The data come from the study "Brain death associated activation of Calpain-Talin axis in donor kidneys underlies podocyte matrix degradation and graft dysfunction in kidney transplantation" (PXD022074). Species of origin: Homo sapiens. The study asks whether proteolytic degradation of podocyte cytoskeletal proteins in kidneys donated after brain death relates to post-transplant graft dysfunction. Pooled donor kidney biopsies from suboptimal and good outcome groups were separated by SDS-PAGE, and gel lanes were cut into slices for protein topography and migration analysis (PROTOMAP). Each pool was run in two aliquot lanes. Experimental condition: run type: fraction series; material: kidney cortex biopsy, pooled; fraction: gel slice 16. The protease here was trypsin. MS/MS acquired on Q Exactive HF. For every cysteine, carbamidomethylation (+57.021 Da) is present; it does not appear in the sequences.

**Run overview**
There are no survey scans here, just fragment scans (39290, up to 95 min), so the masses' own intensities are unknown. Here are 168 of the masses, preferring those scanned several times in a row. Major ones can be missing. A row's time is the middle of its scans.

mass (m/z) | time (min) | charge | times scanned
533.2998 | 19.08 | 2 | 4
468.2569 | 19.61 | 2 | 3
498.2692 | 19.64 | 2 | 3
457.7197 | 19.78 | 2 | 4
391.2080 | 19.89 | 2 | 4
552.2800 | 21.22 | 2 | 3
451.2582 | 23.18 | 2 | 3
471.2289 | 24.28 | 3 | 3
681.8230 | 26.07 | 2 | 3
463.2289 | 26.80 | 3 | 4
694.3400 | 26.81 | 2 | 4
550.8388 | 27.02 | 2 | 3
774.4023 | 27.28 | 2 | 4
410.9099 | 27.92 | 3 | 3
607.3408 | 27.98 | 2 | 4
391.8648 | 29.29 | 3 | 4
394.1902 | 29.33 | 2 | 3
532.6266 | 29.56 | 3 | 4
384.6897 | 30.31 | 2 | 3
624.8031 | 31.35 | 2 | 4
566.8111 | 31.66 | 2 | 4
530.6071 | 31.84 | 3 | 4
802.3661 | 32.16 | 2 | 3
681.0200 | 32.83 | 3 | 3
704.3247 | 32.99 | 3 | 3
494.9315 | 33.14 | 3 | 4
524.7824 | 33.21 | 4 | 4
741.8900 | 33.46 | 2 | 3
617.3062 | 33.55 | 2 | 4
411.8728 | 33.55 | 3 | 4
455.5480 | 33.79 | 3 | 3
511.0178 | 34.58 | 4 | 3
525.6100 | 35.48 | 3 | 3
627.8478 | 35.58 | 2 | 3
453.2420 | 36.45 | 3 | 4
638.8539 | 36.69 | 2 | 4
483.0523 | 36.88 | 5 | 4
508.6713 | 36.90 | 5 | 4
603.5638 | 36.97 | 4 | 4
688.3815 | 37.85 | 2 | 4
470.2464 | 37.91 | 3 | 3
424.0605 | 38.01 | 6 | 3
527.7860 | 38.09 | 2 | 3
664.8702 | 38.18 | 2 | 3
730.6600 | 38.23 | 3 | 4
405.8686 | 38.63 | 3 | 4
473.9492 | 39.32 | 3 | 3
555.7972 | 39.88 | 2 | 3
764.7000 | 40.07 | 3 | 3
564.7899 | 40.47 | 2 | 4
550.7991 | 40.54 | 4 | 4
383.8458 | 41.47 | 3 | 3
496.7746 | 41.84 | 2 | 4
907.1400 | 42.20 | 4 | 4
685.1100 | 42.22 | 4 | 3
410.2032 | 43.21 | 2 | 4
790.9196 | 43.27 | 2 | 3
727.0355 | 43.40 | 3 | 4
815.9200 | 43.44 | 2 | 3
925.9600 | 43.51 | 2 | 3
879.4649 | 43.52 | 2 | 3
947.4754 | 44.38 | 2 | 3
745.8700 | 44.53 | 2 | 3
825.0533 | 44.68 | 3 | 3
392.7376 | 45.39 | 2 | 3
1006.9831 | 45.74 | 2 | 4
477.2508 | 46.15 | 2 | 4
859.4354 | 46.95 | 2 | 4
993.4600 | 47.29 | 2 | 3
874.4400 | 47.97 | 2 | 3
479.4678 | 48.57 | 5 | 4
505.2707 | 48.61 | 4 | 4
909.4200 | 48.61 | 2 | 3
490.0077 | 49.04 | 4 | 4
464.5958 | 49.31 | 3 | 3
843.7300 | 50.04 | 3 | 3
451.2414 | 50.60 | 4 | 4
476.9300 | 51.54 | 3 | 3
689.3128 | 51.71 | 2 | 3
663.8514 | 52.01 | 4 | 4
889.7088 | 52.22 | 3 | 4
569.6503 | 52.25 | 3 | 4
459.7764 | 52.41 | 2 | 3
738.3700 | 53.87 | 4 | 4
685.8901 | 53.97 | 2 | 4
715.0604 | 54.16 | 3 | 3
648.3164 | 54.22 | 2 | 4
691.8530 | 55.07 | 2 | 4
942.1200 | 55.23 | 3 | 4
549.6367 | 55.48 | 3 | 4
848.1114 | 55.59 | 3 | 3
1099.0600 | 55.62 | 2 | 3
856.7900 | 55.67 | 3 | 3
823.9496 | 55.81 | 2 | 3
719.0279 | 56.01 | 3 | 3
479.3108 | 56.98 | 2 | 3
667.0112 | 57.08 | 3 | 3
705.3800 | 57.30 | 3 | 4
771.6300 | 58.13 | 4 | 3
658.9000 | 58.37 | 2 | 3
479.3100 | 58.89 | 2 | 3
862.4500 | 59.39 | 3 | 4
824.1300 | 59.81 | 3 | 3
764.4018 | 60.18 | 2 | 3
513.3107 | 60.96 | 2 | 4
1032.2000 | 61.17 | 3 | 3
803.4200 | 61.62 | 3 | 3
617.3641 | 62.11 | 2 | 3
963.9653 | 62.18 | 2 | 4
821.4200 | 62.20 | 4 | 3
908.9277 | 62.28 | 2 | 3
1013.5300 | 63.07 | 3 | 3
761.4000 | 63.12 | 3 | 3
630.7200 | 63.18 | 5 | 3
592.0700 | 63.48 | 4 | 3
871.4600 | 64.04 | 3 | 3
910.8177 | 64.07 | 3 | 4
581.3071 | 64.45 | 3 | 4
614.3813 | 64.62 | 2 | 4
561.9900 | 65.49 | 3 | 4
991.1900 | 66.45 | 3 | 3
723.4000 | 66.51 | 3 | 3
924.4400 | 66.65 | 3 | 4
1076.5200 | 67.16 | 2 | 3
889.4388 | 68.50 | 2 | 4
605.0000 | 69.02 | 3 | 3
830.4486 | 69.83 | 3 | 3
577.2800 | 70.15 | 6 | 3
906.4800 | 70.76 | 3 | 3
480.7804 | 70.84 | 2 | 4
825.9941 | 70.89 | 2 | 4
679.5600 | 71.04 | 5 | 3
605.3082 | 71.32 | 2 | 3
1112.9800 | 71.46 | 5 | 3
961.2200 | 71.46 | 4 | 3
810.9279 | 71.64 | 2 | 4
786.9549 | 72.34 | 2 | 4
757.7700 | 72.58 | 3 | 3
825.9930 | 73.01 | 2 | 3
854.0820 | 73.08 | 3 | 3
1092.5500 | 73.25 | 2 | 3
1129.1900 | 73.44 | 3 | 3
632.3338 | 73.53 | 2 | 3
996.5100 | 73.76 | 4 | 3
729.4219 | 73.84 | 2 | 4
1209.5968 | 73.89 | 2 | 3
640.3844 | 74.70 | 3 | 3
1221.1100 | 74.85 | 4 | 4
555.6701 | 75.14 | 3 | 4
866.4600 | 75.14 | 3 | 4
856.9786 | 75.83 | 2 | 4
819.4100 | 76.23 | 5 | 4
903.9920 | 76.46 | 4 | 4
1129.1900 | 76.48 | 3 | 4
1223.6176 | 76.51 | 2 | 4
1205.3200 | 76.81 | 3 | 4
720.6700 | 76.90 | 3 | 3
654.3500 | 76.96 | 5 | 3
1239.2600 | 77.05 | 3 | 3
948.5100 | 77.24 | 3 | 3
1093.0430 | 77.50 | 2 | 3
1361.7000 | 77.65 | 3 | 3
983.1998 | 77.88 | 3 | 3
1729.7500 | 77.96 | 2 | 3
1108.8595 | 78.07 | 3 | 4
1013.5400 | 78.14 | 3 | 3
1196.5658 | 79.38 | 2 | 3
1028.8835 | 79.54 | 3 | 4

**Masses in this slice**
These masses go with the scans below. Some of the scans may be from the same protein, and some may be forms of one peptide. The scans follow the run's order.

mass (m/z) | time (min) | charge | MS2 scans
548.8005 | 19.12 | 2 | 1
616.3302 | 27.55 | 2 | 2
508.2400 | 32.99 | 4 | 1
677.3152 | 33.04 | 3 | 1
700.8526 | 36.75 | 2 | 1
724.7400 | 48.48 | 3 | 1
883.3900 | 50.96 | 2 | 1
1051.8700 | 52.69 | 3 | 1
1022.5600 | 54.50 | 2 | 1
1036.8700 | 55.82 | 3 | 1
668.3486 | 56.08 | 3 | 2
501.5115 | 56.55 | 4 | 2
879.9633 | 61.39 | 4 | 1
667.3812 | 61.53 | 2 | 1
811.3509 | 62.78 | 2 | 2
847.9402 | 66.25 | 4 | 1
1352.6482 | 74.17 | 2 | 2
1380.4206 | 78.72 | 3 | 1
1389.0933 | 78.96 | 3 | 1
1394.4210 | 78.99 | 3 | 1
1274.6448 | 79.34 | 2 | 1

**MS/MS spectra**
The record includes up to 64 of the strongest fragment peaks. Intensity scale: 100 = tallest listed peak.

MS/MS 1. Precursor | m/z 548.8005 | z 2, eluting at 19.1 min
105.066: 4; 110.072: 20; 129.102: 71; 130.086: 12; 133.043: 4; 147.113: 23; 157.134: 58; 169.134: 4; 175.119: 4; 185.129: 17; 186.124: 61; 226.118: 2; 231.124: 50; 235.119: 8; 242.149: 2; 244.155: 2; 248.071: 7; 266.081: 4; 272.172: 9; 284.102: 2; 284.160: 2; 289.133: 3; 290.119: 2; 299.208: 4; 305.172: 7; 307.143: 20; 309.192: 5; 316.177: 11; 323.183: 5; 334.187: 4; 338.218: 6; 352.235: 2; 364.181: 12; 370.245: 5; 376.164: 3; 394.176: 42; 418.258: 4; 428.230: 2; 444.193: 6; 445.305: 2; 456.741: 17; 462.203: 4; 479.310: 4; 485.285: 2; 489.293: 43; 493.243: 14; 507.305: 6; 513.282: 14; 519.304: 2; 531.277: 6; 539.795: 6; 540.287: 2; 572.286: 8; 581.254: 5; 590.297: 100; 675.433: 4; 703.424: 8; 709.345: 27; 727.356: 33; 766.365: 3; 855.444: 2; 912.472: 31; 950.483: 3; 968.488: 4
Top hit: ALGKHPVSCK
Confidence in the match: 99%
Runners-up: -
Explained peaks: 147.113 -> y1 +K; 307.143 -> y2 +C; 394.176 -> y3 +S; 493.243 -> y4 +V; 590.297 -> y5 +P; 727.356 -> y6 +H; 364.181 -> y6(2+); 855.444 -> y7 +K; 428.230 -> y7(2+); 912.472 -> y8 +G; 456.741 -> y8(2+); 513.282 -> y9(2+) +L; 185.129 -> b2 +AL; 242.149 -> b3 +G; 370.245 -> b4 +K; 507.305 -> b5 +H; 703.424 -> b7 +PV; 950.483 -> b9 +SC; 129.102 -> y1-18; 130.086 -> y1-17; 289.133 -> y2-18; 290.119 -> y2-17; 376.164 -> y3-18; 572.286 -> y5-18; 709.345 -> y6-18; 352.235 -> b4-18; 489.293 -> b5-18; 157.134 -> a2; 479.310 -> a5; 675.433 -> a7; 539.795 -> precursor-18(2+); 540.287 -> precursor-17(2+); 186.124 -> internal-GK; 235.119 -> internal-HP; 248.071 -> internal-SC; 284.160 -> internal-PVS; 299.208 -> internal-LGK; 323.183 -> internal-GKH; 334.187 -> internal-HPV; 444.193 -> internal-PVSC; 110.072 -> imm. H; 133.043 -> imm. C(cam)

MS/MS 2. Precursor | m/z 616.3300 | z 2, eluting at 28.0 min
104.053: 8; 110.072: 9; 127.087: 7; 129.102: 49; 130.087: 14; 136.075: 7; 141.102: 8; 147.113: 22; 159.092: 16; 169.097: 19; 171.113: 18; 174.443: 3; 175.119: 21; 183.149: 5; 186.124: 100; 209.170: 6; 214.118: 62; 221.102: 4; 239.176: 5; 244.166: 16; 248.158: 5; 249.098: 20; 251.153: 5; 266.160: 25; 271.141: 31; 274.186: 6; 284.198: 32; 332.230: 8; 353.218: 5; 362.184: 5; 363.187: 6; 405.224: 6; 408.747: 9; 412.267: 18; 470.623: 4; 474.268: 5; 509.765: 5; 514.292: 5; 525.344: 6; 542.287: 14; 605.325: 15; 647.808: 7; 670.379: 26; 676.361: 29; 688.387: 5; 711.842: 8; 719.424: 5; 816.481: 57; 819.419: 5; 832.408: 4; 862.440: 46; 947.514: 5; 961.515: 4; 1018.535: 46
Top hit: NVGVWASGEGKK
Confidence in the match: 90%
Runners-up: -
Explained peaks: 147.113 -> y1 +K; 332.230 -> y3 +GK; 605.325 -> y6 +SGE; 676.361 -> y7 +A; 862.440 -> y8 +W; 961.515 -> y9 +V; 1018.535 -> y10 +G; 509.765 -> y10(2+); 214.118 -> b2 +NV; 271.141 -> b3 +G; 129.102 -> y1-18; 130.087 -> y1-17; 186.124 -> a2; 159.092 -> imm. W

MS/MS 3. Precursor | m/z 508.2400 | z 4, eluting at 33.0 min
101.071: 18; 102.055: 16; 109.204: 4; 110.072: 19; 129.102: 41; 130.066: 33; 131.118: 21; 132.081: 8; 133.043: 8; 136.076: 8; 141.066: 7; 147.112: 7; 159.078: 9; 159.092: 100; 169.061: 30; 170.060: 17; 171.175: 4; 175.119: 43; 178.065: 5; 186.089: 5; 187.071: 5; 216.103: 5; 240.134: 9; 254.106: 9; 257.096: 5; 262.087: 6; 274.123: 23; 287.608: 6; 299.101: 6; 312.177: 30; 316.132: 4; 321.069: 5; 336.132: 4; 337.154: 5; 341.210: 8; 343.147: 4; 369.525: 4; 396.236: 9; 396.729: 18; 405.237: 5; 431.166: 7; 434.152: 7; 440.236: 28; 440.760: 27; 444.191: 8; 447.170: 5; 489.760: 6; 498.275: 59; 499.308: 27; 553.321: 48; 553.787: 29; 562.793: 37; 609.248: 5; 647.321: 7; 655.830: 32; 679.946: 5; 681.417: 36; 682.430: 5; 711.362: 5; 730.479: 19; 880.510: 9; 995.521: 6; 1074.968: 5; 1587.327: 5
Top hit: LCCTGQWEDAQKLQHR
Confidence in the match: 99%
Runners-up: -
Explained peaks: 175.119 -> y1 +R; 312.177 -> y2 +H; 440.236 -> y3 +Q; 553.321 -> y4 +L; 681.417 -> y5 +K; 341.210 -> y5(2+); 405.237 -> y6(2+) +Q; 880.510 -> y7 +A; 440.760 -> y7(2+); 995.521 -> y8 +D; 498.275 -> y8(2+); 562.793 -> y9(2+) +E; 655.830 -> y10(2+) +W; 274.123 -> b2 +LC; 434.152 -> b3 +C; 396.729 -> y6-17(2+); 489.760 -> y8-17(2+); 553.787 -> y9-18(2+); 647.321 -> y10-17(2+); 711.362 -> y11-17(2+); 141.066 -> internal-TG-18; 159.078 -> internal-TG; 186.089 -> internal-GQ; 187.071 -> internal-DA; 262.087 -> internal-CT; 316.132 -> internal-WE; 321.069 -> internal-CC; 101.071 -> imm. Q; 102.055 -> imm. E; 110.072 -> imm. H; 133.043 -> imm. C(cam); 159.092 -> imm. W

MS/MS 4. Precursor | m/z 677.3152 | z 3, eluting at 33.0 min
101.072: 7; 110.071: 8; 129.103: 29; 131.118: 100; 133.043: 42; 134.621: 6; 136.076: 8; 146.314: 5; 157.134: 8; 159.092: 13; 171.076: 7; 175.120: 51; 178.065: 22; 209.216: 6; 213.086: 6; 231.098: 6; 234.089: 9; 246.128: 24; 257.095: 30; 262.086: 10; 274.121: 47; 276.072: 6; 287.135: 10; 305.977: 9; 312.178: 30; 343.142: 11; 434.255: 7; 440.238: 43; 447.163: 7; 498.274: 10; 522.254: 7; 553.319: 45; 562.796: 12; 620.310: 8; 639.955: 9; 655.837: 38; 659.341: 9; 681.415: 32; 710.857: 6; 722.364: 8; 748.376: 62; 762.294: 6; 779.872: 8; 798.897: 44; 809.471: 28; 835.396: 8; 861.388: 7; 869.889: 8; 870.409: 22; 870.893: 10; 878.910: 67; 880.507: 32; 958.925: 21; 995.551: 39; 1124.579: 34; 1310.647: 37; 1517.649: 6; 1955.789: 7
The same neutral mass as scan 3, in a different charge state and at about the same time. The peaks in common include scan 3's y2, y3, y4, y5, y7, y8(2+), y9(2+) and y10(2+).
Top hit: LCCTGQWEDAQKLQHR
Confidence in the match: 99%
Runners-up: -
Explained peaks: 175.120 -> y1 +R; 312.178 -> y2 +H; 440.238 -> y3 +Q; 553.319 -> y4 +L; 681.415 -> y5 +K; 809.471 -> y6 +Q; 880.507 -> y7 +A; 995.551 -> y8 +D; 498.274 -> y8(2+); 1124.579 -> y9 +E; 562.796 -> y9(2+); 1310.647 -> y10 +W; 655.837 -> y10(2+); 748.376 -> y12(2+) +GQ; 798.897 -> y13(2+) +T; 878.910 -> y14(2+) +C; 958.925 -> y15(2+) +C; 274.121 -> b2 +LC; 710.857 -> y11-18(2+); 870.409 -> y14-17(2+); 246.128 -> a2; 234.089 -> internal-CT-28; 262.086 -> internal-CT; 287.135 -> internal-TGQ; 447.163 -> internal-CTGQ; 101.072 -> imm. Q; 110.071 -> imm. H; 133.043 -> imm. C(cam); 159.092 -> imm. W

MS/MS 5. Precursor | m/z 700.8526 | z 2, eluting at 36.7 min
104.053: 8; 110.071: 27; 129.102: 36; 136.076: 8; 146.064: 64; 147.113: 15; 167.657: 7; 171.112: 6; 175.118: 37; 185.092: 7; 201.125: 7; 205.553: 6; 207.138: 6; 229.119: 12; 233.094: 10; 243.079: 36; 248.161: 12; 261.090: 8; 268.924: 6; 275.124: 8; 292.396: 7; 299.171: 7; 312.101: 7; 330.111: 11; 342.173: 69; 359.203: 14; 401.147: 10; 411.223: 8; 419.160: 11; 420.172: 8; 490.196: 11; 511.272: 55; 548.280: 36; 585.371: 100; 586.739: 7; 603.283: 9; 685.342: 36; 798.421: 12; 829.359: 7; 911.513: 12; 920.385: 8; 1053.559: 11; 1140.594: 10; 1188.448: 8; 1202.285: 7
Top hit: [Acetyl]-MSSAALIHHYTK
Confidence in the match: 80%
Runners-up: something else, 20%
Explained peaks: 147.113 -> y1 +K; 248.161 -> y2 +T; 411.223 -> y3 +Y; 548.280 -> y4 +H; 685.342 -> y5 +H; 798.421 -> y6 +I; 911.513 -> y7 +L; 261.090 -> b2 +[Acetyl]-MS; 419.160 -> b4 +SA; 490.196 -> b5 +A; 603.283 -> b6 +L; 129.102 -> y1-18; 243.079 -> b2-18; 330.111 -> b3-18; 401.147 -> b4-18; 146.064 -> a1; 233.094 -> a2; 275.124 -> internal-HH; 104.053 -> imm. M; 110.071 -> imm. H; 136.076 -> imm. Y

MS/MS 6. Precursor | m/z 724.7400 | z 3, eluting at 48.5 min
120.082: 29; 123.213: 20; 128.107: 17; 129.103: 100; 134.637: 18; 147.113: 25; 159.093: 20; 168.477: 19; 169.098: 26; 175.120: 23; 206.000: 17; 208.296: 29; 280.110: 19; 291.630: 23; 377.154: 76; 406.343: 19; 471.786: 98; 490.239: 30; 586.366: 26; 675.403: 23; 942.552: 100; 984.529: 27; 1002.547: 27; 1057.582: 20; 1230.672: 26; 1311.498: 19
Top hit: KGSLLIDSSTIDPAVSKELAK
Confidence in the match: 90%
Runners-up: -
Explained peaks: 147.113 -> y1 +K; 675.403 -> y6; 942.552 -> y9 +PAV; 471.786 -> y9(2+); 1057.582 -> y10 +D; 1002.547 -> b10; 1230.672 -> b12 +ID; 129.103 -> y1-18; 169.098 -> b2-17; 984.529 -> b10-18

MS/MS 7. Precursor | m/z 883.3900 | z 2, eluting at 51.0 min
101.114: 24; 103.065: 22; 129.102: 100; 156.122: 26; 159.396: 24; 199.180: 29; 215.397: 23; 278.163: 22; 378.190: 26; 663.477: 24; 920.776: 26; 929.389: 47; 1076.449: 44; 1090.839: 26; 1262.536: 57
Top hit: KIM[Oxidation]DWFGYYGGPCR
Confidence in the match: 60%
Runners-up: something else, 40%
Explained peaks: 929.389 -> y8; 1076.449 -> y9 +F; 1262.536 -> y10 +W

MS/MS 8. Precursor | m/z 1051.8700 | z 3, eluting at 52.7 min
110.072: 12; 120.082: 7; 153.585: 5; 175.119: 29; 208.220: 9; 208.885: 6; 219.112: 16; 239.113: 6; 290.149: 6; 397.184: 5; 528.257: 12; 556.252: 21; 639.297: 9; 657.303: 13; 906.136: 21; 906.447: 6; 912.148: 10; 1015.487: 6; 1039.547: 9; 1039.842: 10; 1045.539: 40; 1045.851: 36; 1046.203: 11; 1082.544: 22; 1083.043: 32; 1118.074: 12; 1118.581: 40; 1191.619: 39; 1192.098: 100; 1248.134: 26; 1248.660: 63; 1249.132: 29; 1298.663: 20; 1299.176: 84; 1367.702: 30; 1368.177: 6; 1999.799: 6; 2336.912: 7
Top hit: FAAEHTIFASNTSSLQITSIANATTRQDR via the M+2 peak
Confidence in the match: 80%
Runners-up: something else, 20%
Explained peaks: 175.119 -> y1 +R; 1082.544 -> y20(2+); 1118.074 -> y21(2+) +A; 1191.619 -> y22(2+) +F; 1248.134 -> y23(2+) +I; 1298.663 -> y24(2+) +T; 219.112 -> b2 +FA; 290.149 -> b3 +A; 556.252 -> b5 +EH; 657.303 -> b6 +T; 1367.702 -> b26(2+); 1015.487 -> y9-17; 639.297 -> b6-18; 528.257 -> a5; 1045.539 -> precursor-17(3+); 110.072 -> imm. H; 120.082 -> imm. F; 1083.043 -> y20(2+) M+1; 1118.581 -> y21(2+) M+1; 1299.176 -> y24(2+) M+1

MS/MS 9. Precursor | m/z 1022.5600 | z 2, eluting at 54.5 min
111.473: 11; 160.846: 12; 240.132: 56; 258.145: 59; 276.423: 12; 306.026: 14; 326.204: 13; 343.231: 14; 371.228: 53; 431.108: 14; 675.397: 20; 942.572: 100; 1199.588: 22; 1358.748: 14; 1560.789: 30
Top hit: GSLLIDSSTIDPAVSKELAK
Confidence in the match: 90%
Runners-up: -
Explained peaks: 675.397 -> y6; 942.572 -> y9 +PAV; 1358.748 -> y13; 1560.789 -> y15 +DS; 258.145 -> b3 +GSL; 371.228 -> b4 +L; 240.132 -> b3-18; 343.231 -> a4

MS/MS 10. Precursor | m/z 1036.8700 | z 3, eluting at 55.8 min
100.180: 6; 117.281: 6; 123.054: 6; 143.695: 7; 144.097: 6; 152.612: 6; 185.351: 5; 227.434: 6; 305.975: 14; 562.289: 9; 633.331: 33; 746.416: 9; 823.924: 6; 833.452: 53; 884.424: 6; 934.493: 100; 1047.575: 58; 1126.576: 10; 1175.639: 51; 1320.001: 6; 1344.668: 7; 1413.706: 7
Top hit: LDKFAAEHTIFASNTSSLQITSIANATTR
Confidence in the match: 90%
Runners-up: -
Explained peaks: 562.289 -> y5; 633.331 -> y6 +A; 746.416 -> y7 +I; 833.452 -> y8 +S; 934.493 -> y9 +T; 1047.575 -> y10 +I; 1175.639 -> y11 +Q; 1126.576 -> b10; 1344.668 -> b12 +FA; 823.924 -> b15(2+) +SNT; 1413.706 -> b13-18

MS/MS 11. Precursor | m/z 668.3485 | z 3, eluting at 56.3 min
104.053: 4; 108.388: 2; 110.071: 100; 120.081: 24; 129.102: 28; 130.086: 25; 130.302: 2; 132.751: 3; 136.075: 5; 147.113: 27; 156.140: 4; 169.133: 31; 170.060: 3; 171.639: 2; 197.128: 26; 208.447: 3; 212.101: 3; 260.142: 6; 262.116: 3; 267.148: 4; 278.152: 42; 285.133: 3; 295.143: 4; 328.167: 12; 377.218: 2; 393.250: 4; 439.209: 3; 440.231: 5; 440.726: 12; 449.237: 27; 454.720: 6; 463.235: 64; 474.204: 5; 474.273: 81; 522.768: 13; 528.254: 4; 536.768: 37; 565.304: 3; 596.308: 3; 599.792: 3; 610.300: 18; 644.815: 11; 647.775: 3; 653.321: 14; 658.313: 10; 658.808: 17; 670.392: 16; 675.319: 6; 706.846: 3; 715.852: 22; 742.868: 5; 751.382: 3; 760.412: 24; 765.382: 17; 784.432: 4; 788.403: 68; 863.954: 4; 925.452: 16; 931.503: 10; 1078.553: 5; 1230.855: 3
Top hit: QDRFAGLHFFNPVPVMK
Confidence in the match: 99%
Runners-up: -
Explained peaks: 147.113 -> y1 +K; 278.152 -> y2 +M; 377.218 -> y3 +V; 474.273 -> y4 +P; 670.392 -> y6 +PV; 784.432 -> y7 +N; 931.503 -> y8 +F; 675.319 -> b6; 788.403 -> b7 +L; 925.452 -> b8 +H; 463.235 -> b8(2+); 536.768 -> b9(2+) +F; 610.300 -> b10(2+) +F; 715.852 -> b12(2+) +NP; 765.382 -> b13(2+) +V; 129.102 -> y1-18; 130.086 -> y1-17; 260.142 -> y2-18; 454.720 -> b8-17(2+); 528.254 -> b9-17(2+); 658.313 -> b11-18(2+); 658.808 -> b11-17(2+); 706.846 -> b12-18(2+); 760.412 -> a7; 169.133 -> internal-PV-28; 197.128 -> internal-PV; 212.101 -> internal-NP; 262.116 -> internal-FN; 267.148 -> internal-FF-28; 285.133 -> internal-HF; 295.143 -> internal-FF; 328.167 -> internal-PVM; 393.250 -> internal-PVPV; 104.053 -> imm. M; 110.071 -> imm. H; 120.081 -> imm. F

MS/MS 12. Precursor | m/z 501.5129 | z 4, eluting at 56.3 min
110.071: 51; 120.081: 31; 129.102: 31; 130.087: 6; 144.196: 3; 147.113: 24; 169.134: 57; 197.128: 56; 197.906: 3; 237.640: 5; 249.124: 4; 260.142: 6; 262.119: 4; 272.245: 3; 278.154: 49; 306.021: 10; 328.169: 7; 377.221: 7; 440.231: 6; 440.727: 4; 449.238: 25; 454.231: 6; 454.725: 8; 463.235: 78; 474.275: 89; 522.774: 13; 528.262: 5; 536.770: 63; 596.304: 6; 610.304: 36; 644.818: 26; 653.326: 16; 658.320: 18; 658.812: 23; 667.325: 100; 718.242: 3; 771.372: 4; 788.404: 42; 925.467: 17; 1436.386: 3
The same neutral mass as scan 11, in a different charge state and at about the same time. Shared peaks include that scan's b8, b8(2+), b9(2+), b10(2+), y1, y2, y3 and y4.
Top hit: QDRFAGLHFFNPVPVMK
Confidence in the match: 99%
Runners-up: -
Explained peaks: 147.113 -> y1 +K; 278.154 -> y2 +M; 377.221 -> y3 +V; 474.275 -> y4 +P; 237.640 -> y4(2+); 788.404 -> b7; 925.467 -> b8 +H; 463.235 -> b8(2+); 536.770 -> b9(2+) +F; 610.304 -> b10(2+) +F; 667.325 -> b11(2+) +N; 129.102 -> y1-18; 130.087 -> y1-17; 260.142 -> y2-18; 771.372 -> b7-17; 454.231 -> b8-18(2+); 454.725 -> b8-17(2+); 658.320 -> b11-18(2+); 658.812 -> b11-17(2+); 169.134 -> internal-PV-28; 197.128 -> internal-PV; 262.119 -> internal-FN; 328.169 -> internal-PVM; 110.071 -> imm. H; 120.081 -> imm. F

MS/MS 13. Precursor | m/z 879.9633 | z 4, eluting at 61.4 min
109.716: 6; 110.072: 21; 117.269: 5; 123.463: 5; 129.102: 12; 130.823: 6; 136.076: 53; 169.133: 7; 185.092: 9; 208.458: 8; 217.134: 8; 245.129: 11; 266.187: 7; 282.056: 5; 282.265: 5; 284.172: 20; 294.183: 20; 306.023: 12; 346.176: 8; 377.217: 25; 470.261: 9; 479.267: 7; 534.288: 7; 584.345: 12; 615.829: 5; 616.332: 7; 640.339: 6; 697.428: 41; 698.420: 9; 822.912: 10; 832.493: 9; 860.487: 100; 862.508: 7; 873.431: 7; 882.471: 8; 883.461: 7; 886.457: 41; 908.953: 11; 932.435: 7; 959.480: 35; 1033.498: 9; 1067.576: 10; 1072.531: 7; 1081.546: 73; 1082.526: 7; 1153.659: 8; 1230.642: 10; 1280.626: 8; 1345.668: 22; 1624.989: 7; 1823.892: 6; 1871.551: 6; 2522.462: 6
Top hit: KVDIAGIYPPVTTPFTATAEVDYGKLEENLHK
Confidence in the match: 99%
Runners-up: -
Explained peaks: 284.172 -> y2 +HK; 640.339 -> y5 +ENL; 882.471 -> y7 +LE; 1067.576 -> y9 +GK; 534.288 -> y9(2+); 1230.642 -> y10 +Y; 615.829 -> y10(2+); 1345.668 -> y11 +D; 822.912 -> y14(2+) +AEV; 873.431 -> y15(2+) +T; 908.953 -> y16(2+) +A; 959.480 -> y17(2+) +T; 1081.546 -> y19(2+) +PF; 1280.626 -> y23(2+); 886.457 -> y24(3+) +P; 584.345 -> b6; 697.428 -> b7 +I; 860.487 -> b8 +Y; 479.267 -> b9(2+) +P; 1153.659 -> b11 +PV; 129.102 -> y1-18; 1072.531 -> y19-18(2+); 470.261 -> b9-18(2+); 832.493 -> a8; 217.134 -> internal-PF-28; 245.129 -> internal-PF; 294.183 -> internal-PPV; 346.176 -> internal-TPF; 110.072 -> imm. H; 136.076 -> imm. Y; 616.332 -> y10(2+) M+1

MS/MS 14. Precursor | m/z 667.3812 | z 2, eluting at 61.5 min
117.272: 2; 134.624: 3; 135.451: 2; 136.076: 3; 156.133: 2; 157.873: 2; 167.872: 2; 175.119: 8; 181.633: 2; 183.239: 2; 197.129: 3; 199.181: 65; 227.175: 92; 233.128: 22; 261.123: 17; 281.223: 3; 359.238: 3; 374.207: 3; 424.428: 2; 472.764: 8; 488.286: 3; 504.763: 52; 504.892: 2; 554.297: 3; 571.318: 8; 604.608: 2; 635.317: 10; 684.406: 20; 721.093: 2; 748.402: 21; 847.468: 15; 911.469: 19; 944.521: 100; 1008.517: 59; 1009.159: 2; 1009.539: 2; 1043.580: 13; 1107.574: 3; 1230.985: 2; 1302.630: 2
Top hit: LLVPYLM[Oxidation]EAIR
Confidence in the match: 99%
Runners-up: -
Explained peaks: 175.119 -> y1 +R; 359.238 -> y3 +AI; 488.286 -> y4 +E; 635.317 -> y5 +M[Oxidation]; 748.402 -> y6 +L; 911.469 -> y7 +Y; 1008.517 -> y8 +P; 504.763 -> y8(2+); 554.297 -> y9(2+) +V; 227.175 -> b2 +LL; 571.318 -> y5-64; 684.406 -> y6-64; 847.468 -> y7-64; 944.521 -> y8-64; 472.764 -> y8-64(2+); 199.181 -> a2; 197.129 -> internal-VP; 233.128 -> internal-PY-28; 261.123 -> internal-PY; 374.207 -> internal-PYL; 136.076 -> imm. Y

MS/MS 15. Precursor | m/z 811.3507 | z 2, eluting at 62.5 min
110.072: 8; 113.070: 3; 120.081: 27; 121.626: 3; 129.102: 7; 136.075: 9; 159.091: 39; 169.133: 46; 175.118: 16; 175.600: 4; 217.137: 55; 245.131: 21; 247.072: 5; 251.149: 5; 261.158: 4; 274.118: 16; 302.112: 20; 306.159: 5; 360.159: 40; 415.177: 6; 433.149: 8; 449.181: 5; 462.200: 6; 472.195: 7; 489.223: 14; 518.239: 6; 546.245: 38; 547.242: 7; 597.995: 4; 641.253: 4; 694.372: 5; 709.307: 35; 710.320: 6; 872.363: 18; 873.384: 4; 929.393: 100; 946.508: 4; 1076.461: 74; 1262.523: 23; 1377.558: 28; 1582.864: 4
Top hit: IMDWFGYYGGPCR
Confidence in the match: 99%
Runners-up: -
Explained peaks: 175.118 -> y1 +R; 489.223 -> y4 +GPC; 709.307 -> y6 +YG; 872.363 -> y7 +Y; 929.393 -> y8 +G; 1262.523 -> y10 +WF; 1377.558 -> y11 +D; 245.131 -> b2 +IM; 360.159 -> b3 +D; 546.245 -> b4 +W; 1076.461 -> b8; 415.177 -> y3-17; 472.195 -> y4-17; 217.137 -> a2; 518.239 -> a4; 247.072 -> internal-MD; 274.118 -> internal-DW-28; 302.112 -> internal-DW; 449.181 -> internal-DWF; 120.081 -> imm. F; 136.075 -> imm. Y; 159.091 -> imm. W

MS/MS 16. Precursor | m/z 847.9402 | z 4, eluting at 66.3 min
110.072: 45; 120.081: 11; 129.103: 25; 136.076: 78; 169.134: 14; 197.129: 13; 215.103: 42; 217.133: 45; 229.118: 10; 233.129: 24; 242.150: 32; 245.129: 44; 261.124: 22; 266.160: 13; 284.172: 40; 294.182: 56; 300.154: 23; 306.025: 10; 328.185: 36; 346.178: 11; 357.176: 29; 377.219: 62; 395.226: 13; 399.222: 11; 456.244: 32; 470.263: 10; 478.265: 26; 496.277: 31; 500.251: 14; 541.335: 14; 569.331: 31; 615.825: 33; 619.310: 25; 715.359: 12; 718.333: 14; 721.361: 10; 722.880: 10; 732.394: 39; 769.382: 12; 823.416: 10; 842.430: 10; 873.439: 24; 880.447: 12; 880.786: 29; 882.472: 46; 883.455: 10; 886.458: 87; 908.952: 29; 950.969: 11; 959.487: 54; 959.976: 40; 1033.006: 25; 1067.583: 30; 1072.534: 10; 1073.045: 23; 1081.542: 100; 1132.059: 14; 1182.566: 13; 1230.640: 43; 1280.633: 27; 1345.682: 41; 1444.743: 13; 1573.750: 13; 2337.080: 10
Against scan 13, the neutral mass is about 128.09 Da lighter. Shared peaks include scan 13's y10(2+), y11, y15(2+), y16(2+), y17(2+), y19(2+), y23(2+) and y24(3+). Moved by the same mass: that scan's b6 to 456.244 (b5 here), b7 to 569.331 (b6 here), b8 to 732.394 (b7 here).
Top hit: VDIAGIYPPVTTPFTATAEVDYGKLEENLHK
Confidence in the match: 99%
Runners-up: -
Explained peaks: 284.172 -> y2 +HK; 769.382 -> y6; 882.472 -> y7 +L; 1067.583 -> y9 +GK; 1230.640 -> y10 +Y; 615.825 -> y10(2+); 1345.682 -> y11 +D; 1444.743 -> y12 +V; 722.880 -> y12(2+); 873.439 -> y15(2+) +TAE; 908.952 -> y16(2+) +A; 959.487 -> y17(2+) +T; 1033.006 -> y18(2+) +F; 1081.542 -> y19(2+) +P; 721.361 -> y19(3+); 1132.059 -> y20(2+) +T; 1280.633 -> y23(2+) +PVT; 886.458 -> y24(3+) +P; 215.103 -> b2 +VD; 328.185 -> b3 +I; 399.222 -> b4 +A; 456.244 -> b5 +G; 569.331 -> b6 +I; 732.394 -> b7 +Y; 129.103 -> y1-18; 266.160 -> y2-18; 950.969 -> y17-17(2+); 1072.534 -> y19-18(2+); 1073.045 -> y19-17(2+); 541.335 -> a6; 169.134 -> internal-PV-28; 197.129 -> internal-PV; 217.133 -> internal-PF-28; 229.118 -> internal-DI; 233.129 -> internal-YP-28; 242.150 -> internal-IAG; 245.129 -> internal-PF; 261.124 -> internal-YP; 294.182 -> internal-PPV; 300.154 -> internal-DIA; 346.178 -> internal-TPF; 357.176 -> internal-ENL; 395.226 -> internal-PPVT; 496.277 -> internal-PPVTT; 110.072 -> imm. H; 120.081 -> imm. F; 136.076 -> imm. Y

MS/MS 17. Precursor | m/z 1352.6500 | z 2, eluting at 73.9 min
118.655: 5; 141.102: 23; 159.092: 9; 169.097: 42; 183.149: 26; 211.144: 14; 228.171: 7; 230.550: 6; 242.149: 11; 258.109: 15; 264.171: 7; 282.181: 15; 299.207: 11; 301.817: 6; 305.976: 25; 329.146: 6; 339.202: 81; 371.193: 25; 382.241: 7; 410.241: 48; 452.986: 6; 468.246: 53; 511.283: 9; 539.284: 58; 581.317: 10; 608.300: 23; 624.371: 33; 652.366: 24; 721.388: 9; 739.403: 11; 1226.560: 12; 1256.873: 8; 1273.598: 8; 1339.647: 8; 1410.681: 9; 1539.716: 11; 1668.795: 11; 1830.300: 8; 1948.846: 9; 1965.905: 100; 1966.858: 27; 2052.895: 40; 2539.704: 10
Top hit: APLQELSPAEEEALRMDFTSNGWL
Confidence in the match: 90%
Runners-up: -
Explained peaks: 1226.560 -> y10; 1339.647 -> y11 +L; 1410.681 -> y12 +A; 1539.716 -> y13 +E; 1965.905 -> y17; 169.097 -> b2 +AP; 282.181 -> b3 +L; 410.241 -> b4 +Q; 539.284 -> b5 +E; 652.366 -> b6 +L; 739.403 -> b7 +S; 264.171 -> b3-18; 721.388 -> b7-18; 141.102 -> a2; 624.371 -> a6; 183.149 -> internal-PL-28; 211.144 -> internal-PL; 242.149 -> internal-LQ; 258.109 -> internal-QE; 339.202 -> internal-PLQ; 371.193 -> internal-LQE; 468.246 -> internal-PLQE; 159.092 -> imm. W

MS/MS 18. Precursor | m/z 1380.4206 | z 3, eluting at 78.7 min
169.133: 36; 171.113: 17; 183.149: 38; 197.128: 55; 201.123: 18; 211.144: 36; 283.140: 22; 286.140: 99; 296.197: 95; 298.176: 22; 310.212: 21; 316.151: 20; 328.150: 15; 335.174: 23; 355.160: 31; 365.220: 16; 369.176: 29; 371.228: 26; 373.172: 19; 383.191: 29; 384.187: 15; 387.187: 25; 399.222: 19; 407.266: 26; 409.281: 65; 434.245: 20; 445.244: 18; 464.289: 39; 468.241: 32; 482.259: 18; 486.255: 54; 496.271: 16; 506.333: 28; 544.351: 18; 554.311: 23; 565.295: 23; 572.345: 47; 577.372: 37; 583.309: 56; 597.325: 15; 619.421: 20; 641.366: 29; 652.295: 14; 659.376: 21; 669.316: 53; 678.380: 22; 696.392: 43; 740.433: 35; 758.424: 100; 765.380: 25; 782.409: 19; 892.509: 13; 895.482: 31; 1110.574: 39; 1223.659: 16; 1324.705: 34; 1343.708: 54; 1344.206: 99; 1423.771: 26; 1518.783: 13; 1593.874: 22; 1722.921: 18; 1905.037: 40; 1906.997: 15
Top hit: VADLSPIPVVLYSVPANTGLDLPVDAVVTLSQHPNIVGMK
Confidence in the match: 90%
Runners-up: -
Explained peaks: 335.174 -> y3 +GMK; 434.245 -> y4 +V; 758.424 -> y7 +PNI; 895.482 -> y8 +H; 1110.574 -> y10 +SQ; 1223.659 -> y11 +L; 1324.705 -> y12 +T; 1423.771 -> y13 +V; 1593.874 -> y15 +AV; 1905.037 -> y18 +PVD; 1343.708 -> y26(2+); 171.113 -> b2 +VA; 286.140 -> b3 +D; 399.222 -> b4 +L; 486.255 -> b5 +S; 583.309 -> b6 +P; 696.392 -> b7 +I; 892.509 -> b9 +PV; 468.241 -> b5-18; 565.295 -> b6-18; 678.380 -> b7-18; 371.228 -> a4; 283.140 -> internal-PAN; 296.197 -> internal-PVV; 298.176 -> internal-LSP; 310.212 -> internal-IPV; 316.151 -> internal-DLS; 383.191 -> internal-PVDA; 384.187 -> internal-PANT; 387.187 -> internal-ADLS; 407.266 -> internal-PIPV; 409.281 -> internal-IPVV; 482.259 -> internal-PVDAV; 506.333 -> internal-PIPVV; 572.345 -> internal-PVVLY; 619.421 -> internal-PIPVVL; 659.376 -> internal-PVVLYS; 1344.206 -> y26(2+) M+1

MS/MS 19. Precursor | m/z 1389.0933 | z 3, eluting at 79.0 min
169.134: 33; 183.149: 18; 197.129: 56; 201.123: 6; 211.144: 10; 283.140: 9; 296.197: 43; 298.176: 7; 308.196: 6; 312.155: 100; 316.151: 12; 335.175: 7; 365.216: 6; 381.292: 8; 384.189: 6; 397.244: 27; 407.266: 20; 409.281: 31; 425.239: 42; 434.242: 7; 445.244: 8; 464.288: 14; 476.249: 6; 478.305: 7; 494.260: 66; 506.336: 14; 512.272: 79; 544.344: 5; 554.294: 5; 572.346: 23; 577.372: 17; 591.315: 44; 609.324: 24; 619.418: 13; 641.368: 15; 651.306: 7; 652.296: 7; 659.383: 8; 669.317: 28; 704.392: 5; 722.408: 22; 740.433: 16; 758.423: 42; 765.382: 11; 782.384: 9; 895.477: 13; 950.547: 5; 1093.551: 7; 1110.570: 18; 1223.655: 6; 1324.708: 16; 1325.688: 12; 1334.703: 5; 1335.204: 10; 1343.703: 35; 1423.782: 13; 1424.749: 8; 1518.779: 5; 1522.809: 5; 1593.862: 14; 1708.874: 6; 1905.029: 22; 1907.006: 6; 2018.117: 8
Top hit: [Delta:H(2)C(2)]-VADLSPIPVVLYSVPANTGLDLPVDAVVTLSQHPNIVGMK
Confidence in the match: 40%
Runners-up: something else, 60%
Explained peaks: 335.175 -> y3 +GMK; 434.242 -> y4 +V; 758.423 -> y7 +PNI; 895.477 -> y8 +H; 1110.570 -> y10 +SQ; 1223.655 -> y11 +L; 1324.708 -> y12 +T; 1423.782 -> y13 +V; 1593.862 -> y15 +AV; 1905.029 -> y18 +PVD; 2018.117 -> y19 +L; 1343.703 -> y26(2+); 197.129 -> b2 +[Delta:H(2)C(2)]-VA; 312.155 -> b3 +D; 425.239 -> b4 +L; 512.272 -> b5 +S; 609.324 -> b6 +P; 722.408 -> b7 +I; 1093.551 -> y10-17; 1334.703 -> y26-18(2+); 1335.204 -> y26-17(2+); 494.260 -> b5-18; 591.315 -> b6-18; 704.392 -> b7-18; 169.134 -> a2; 397.244 -> a4; 183.149 -> internal-PI-28; 201.123 -> internal-LS; 211.144 -> internal-PI; 283.140 -> internal-PAN; 296.197 -> internal-PVV; 298.176 -> internal-LSP; 308.196 -> internal-PIP; 316.151 -> internal-DLS; 384.189 -> internal-PANT; 407.266 -> internal-PIPV; 409.281 -> internal-IPVV; 506.336 -> internal-PIPVV; 554.294 -> internal-PANTGL; 572.346 -> internal-PVVLY; 619.418 -> internal-PIPVVL

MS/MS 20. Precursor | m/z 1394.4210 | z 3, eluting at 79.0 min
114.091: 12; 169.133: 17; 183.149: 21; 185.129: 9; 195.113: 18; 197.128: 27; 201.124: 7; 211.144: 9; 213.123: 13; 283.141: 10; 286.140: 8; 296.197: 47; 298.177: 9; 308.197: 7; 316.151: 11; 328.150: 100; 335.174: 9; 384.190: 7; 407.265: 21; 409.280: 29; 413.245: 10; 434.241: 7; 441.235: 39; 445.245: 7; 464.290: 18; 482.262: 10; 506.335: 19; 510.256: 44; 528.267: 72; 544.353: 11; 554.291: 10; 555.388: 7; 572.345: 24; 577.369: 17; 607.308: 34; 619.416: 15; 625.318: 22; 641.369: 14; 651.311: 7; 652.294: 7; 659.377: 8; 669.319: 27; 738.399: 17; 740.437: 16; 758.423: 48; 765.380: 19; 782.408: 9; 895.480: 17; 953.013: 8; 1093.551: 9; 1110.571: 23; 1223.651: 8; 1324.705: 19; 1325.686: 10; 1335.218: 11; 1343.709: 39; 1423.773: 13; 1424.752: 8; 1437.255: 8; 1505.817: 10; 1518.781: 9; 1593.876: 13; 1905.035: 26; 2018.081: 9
Top hit: [Acetyl]-VADLSPIPVVLYSVPANTGLDLPVDAVVTLSQHPNIVGMK
Confidence in the match: 40%
Runners-up: something else, 60%
Explained peaks: 335.174 -> y3 +GMK; 434.241 -> y4 +V; 758.423 -> y7 +PNI; 895.480 -> y8 +H; 1110.571 -> y10 +SQ; 1223.651 -> y11 +L; 1324.705 -> y12 +T; 1423.773 -> y13 +V; 1593.876 -> y15 +AV; 1905.035 -> y18 +PVD; 953.013 -> y18(2+); 2018.081 -> y19 +L; 1343.709 -> y26(2+); 213.123 -> b2 +[Acetyl]-VA; 328.150 -> b3 +D; 441.235 -> b4 +L; 528.267 -> b5 +S; 625.318 -> b6 +P; 738.399 -> b7 +I; 1093.551 -> y10-17; 1505.817 -> y14-17; 1335.218 -> y26-17(2+); 195.113 -> b2-18; 510.256 -> b5-18; 607.308 -> b6-18; 114.091 -> a1; 185.129 -> a2; 169.133 -> internal-PV-28; 183.149 -> internal-PI-28; 197.128 -> internal-PV; 201.124 -> internal-LS; 211.144 -> internal-PI; 283.141 -> internal-PAN; 286.140 -> internal-GLD; 296.197 -> internal-PVV; 298.177 -> internal-LSP; 308.197 -> internal-PIP; 316.151 -> internal-DLS; 384.190 -> internal-PANT; 407.265 -> internal-PIPV; 409.280 -> internal-IPVV; 482.262 -> internal-PVDAV; 506.335 -> internal-PIPVV; 554.291 -> internal-PANTGL; 572.345 -> internal-PVVLY; 619.416 -> internal-PIPVVL; 659.377 -> internal-PVVLYS

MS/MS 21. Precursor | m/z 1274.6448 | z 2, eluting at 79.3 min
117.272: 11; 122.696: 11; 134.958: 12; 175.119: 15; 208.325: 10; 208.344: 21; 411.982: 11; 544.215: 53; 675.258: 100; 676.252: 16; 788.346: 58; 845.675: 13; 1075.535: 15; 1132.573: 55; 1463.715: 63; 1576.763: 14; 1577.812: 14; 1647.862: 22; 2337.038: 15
Top hit: [Acetyl]-ICNNMLLAISMIGTAEAMNLGIR
Confidence in the match: 40%
Runners-up: something else, 60%
Explained peaks: 175.119 -> y1 +R; 1075.535 -> y10; 1132.573 -> y11 +G; 1463.715 -> y14 +SMI; 1647.862 -> y16 +AI; 544.215 -> b4; 675.258 -> b5 +M; 788.346 -> b6 +L

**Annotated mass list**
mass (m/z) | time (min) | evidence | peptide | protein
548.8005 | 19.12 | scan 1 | ALGKHPVSCK | HADH
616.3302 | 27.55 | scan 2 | NVGVWASGEGKK | HOGA1
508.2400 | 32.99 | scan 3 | LCCTGQWEDAQKLQHR | HOGA1
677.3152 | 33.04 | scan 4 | LCCTGQWEDAQKLQHR | HOGA1
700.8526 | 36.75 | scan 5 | [Acetyl]-MSSAALIHHYTK (uncertain) | HOGA1, if the peptide is right
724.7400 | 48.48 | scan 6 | KGSLLIDSSTIDPAVSKELAK | HIBADH
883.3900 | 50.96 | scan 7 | KIM[Oxidation]DWFGYYGGPCR (uncertain) | HOGA1, if the peptide is right
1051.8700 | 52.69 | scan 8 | FAAEHTIFASNTSSLQITSIANATTRQDR via the M+2 peak (uncertain) | HADH, if the peptide is right
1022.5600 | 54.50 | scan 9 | GSLLIDSSTIDPAVSKELAK | HIBADH
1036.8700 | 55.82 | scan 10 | LDKFAAEHTIFASNTSSLQITSIANATTR | HADH
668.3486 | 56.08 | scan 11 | QDRFAGLHFFNPVPVMK | HADH
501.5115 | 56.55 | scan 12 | QDRFAGLHFFNPVPVMK | HADH
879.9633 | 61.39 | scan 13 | KVDIAGIYPPVTTPFTATAEVDYGKLEENLHK | HOGA1
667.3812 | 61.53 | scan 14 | LLVPYLM[Oxidation]EAIR | HADH
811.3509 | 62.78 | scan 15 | IMDWFGYYGGPCR | HOGA1
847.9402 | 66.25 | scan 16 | VDIAGIYPPVTTPFTATAEVDYGKLEENLHK | HOGA1
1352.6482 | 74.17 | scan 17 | APLQELSPAEEEALRMDFTSNGWL | HOGA1
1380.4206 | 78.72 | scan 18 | VADLSPIPVVLYSVPANTGLDLPVDAVVTLSQHPNIVGMK | HOGA1
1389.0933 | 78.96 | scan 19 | [Delta:H(2)C(2)]-VADLSPIPVVLYSVPANTGLDLPVDAVVTLSQHPNIVGMK (only a guess) | HOGA1, if the peptide is right
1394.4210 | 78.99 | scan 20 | [Acetyl]-VADLSPIPVVLYSVPANTGLDLPVDAVVTLSQHPNIVGMK (only a guess) | HOGA1, if the peptide is right
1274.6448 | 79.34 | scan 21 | [Acetyl]-ICNNMLLAISMIGTAEAMNLGIR (only a guess) | HIBADH, if the peptide is right

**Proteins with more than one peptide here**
- Scans 1, 10, 11, 12 and 14: 4 peptides of Hydroxyacyl-coenzyme A dehydrogenase, mitochondrial (HADH, Q16836). These scans cover residues 134-179, 203-212 and 222-232 of its 314 residues. Scan 8 may belong here too.
- Scans 2, 3, 4, 13, 15, 16, 17 and 18: 7 peptides of 4-hydroxy-2-oxoglutarate aldolase, mitochondrial (HOGA1, Q86XE5). These scans cover residues 21-63, 157-196, 256-271 and 291-327 of its 327 residues. Scans 5, 7, 19 and 20 may belong here too.
- Scans 6 and 9: 2 peptides of 3-hydroxyisobutyrate dehydrogenase, mitochondrial (HIBADH, P31937). These scans cover residues 125-145 of its 336 residues. Scan 21 may belong here too.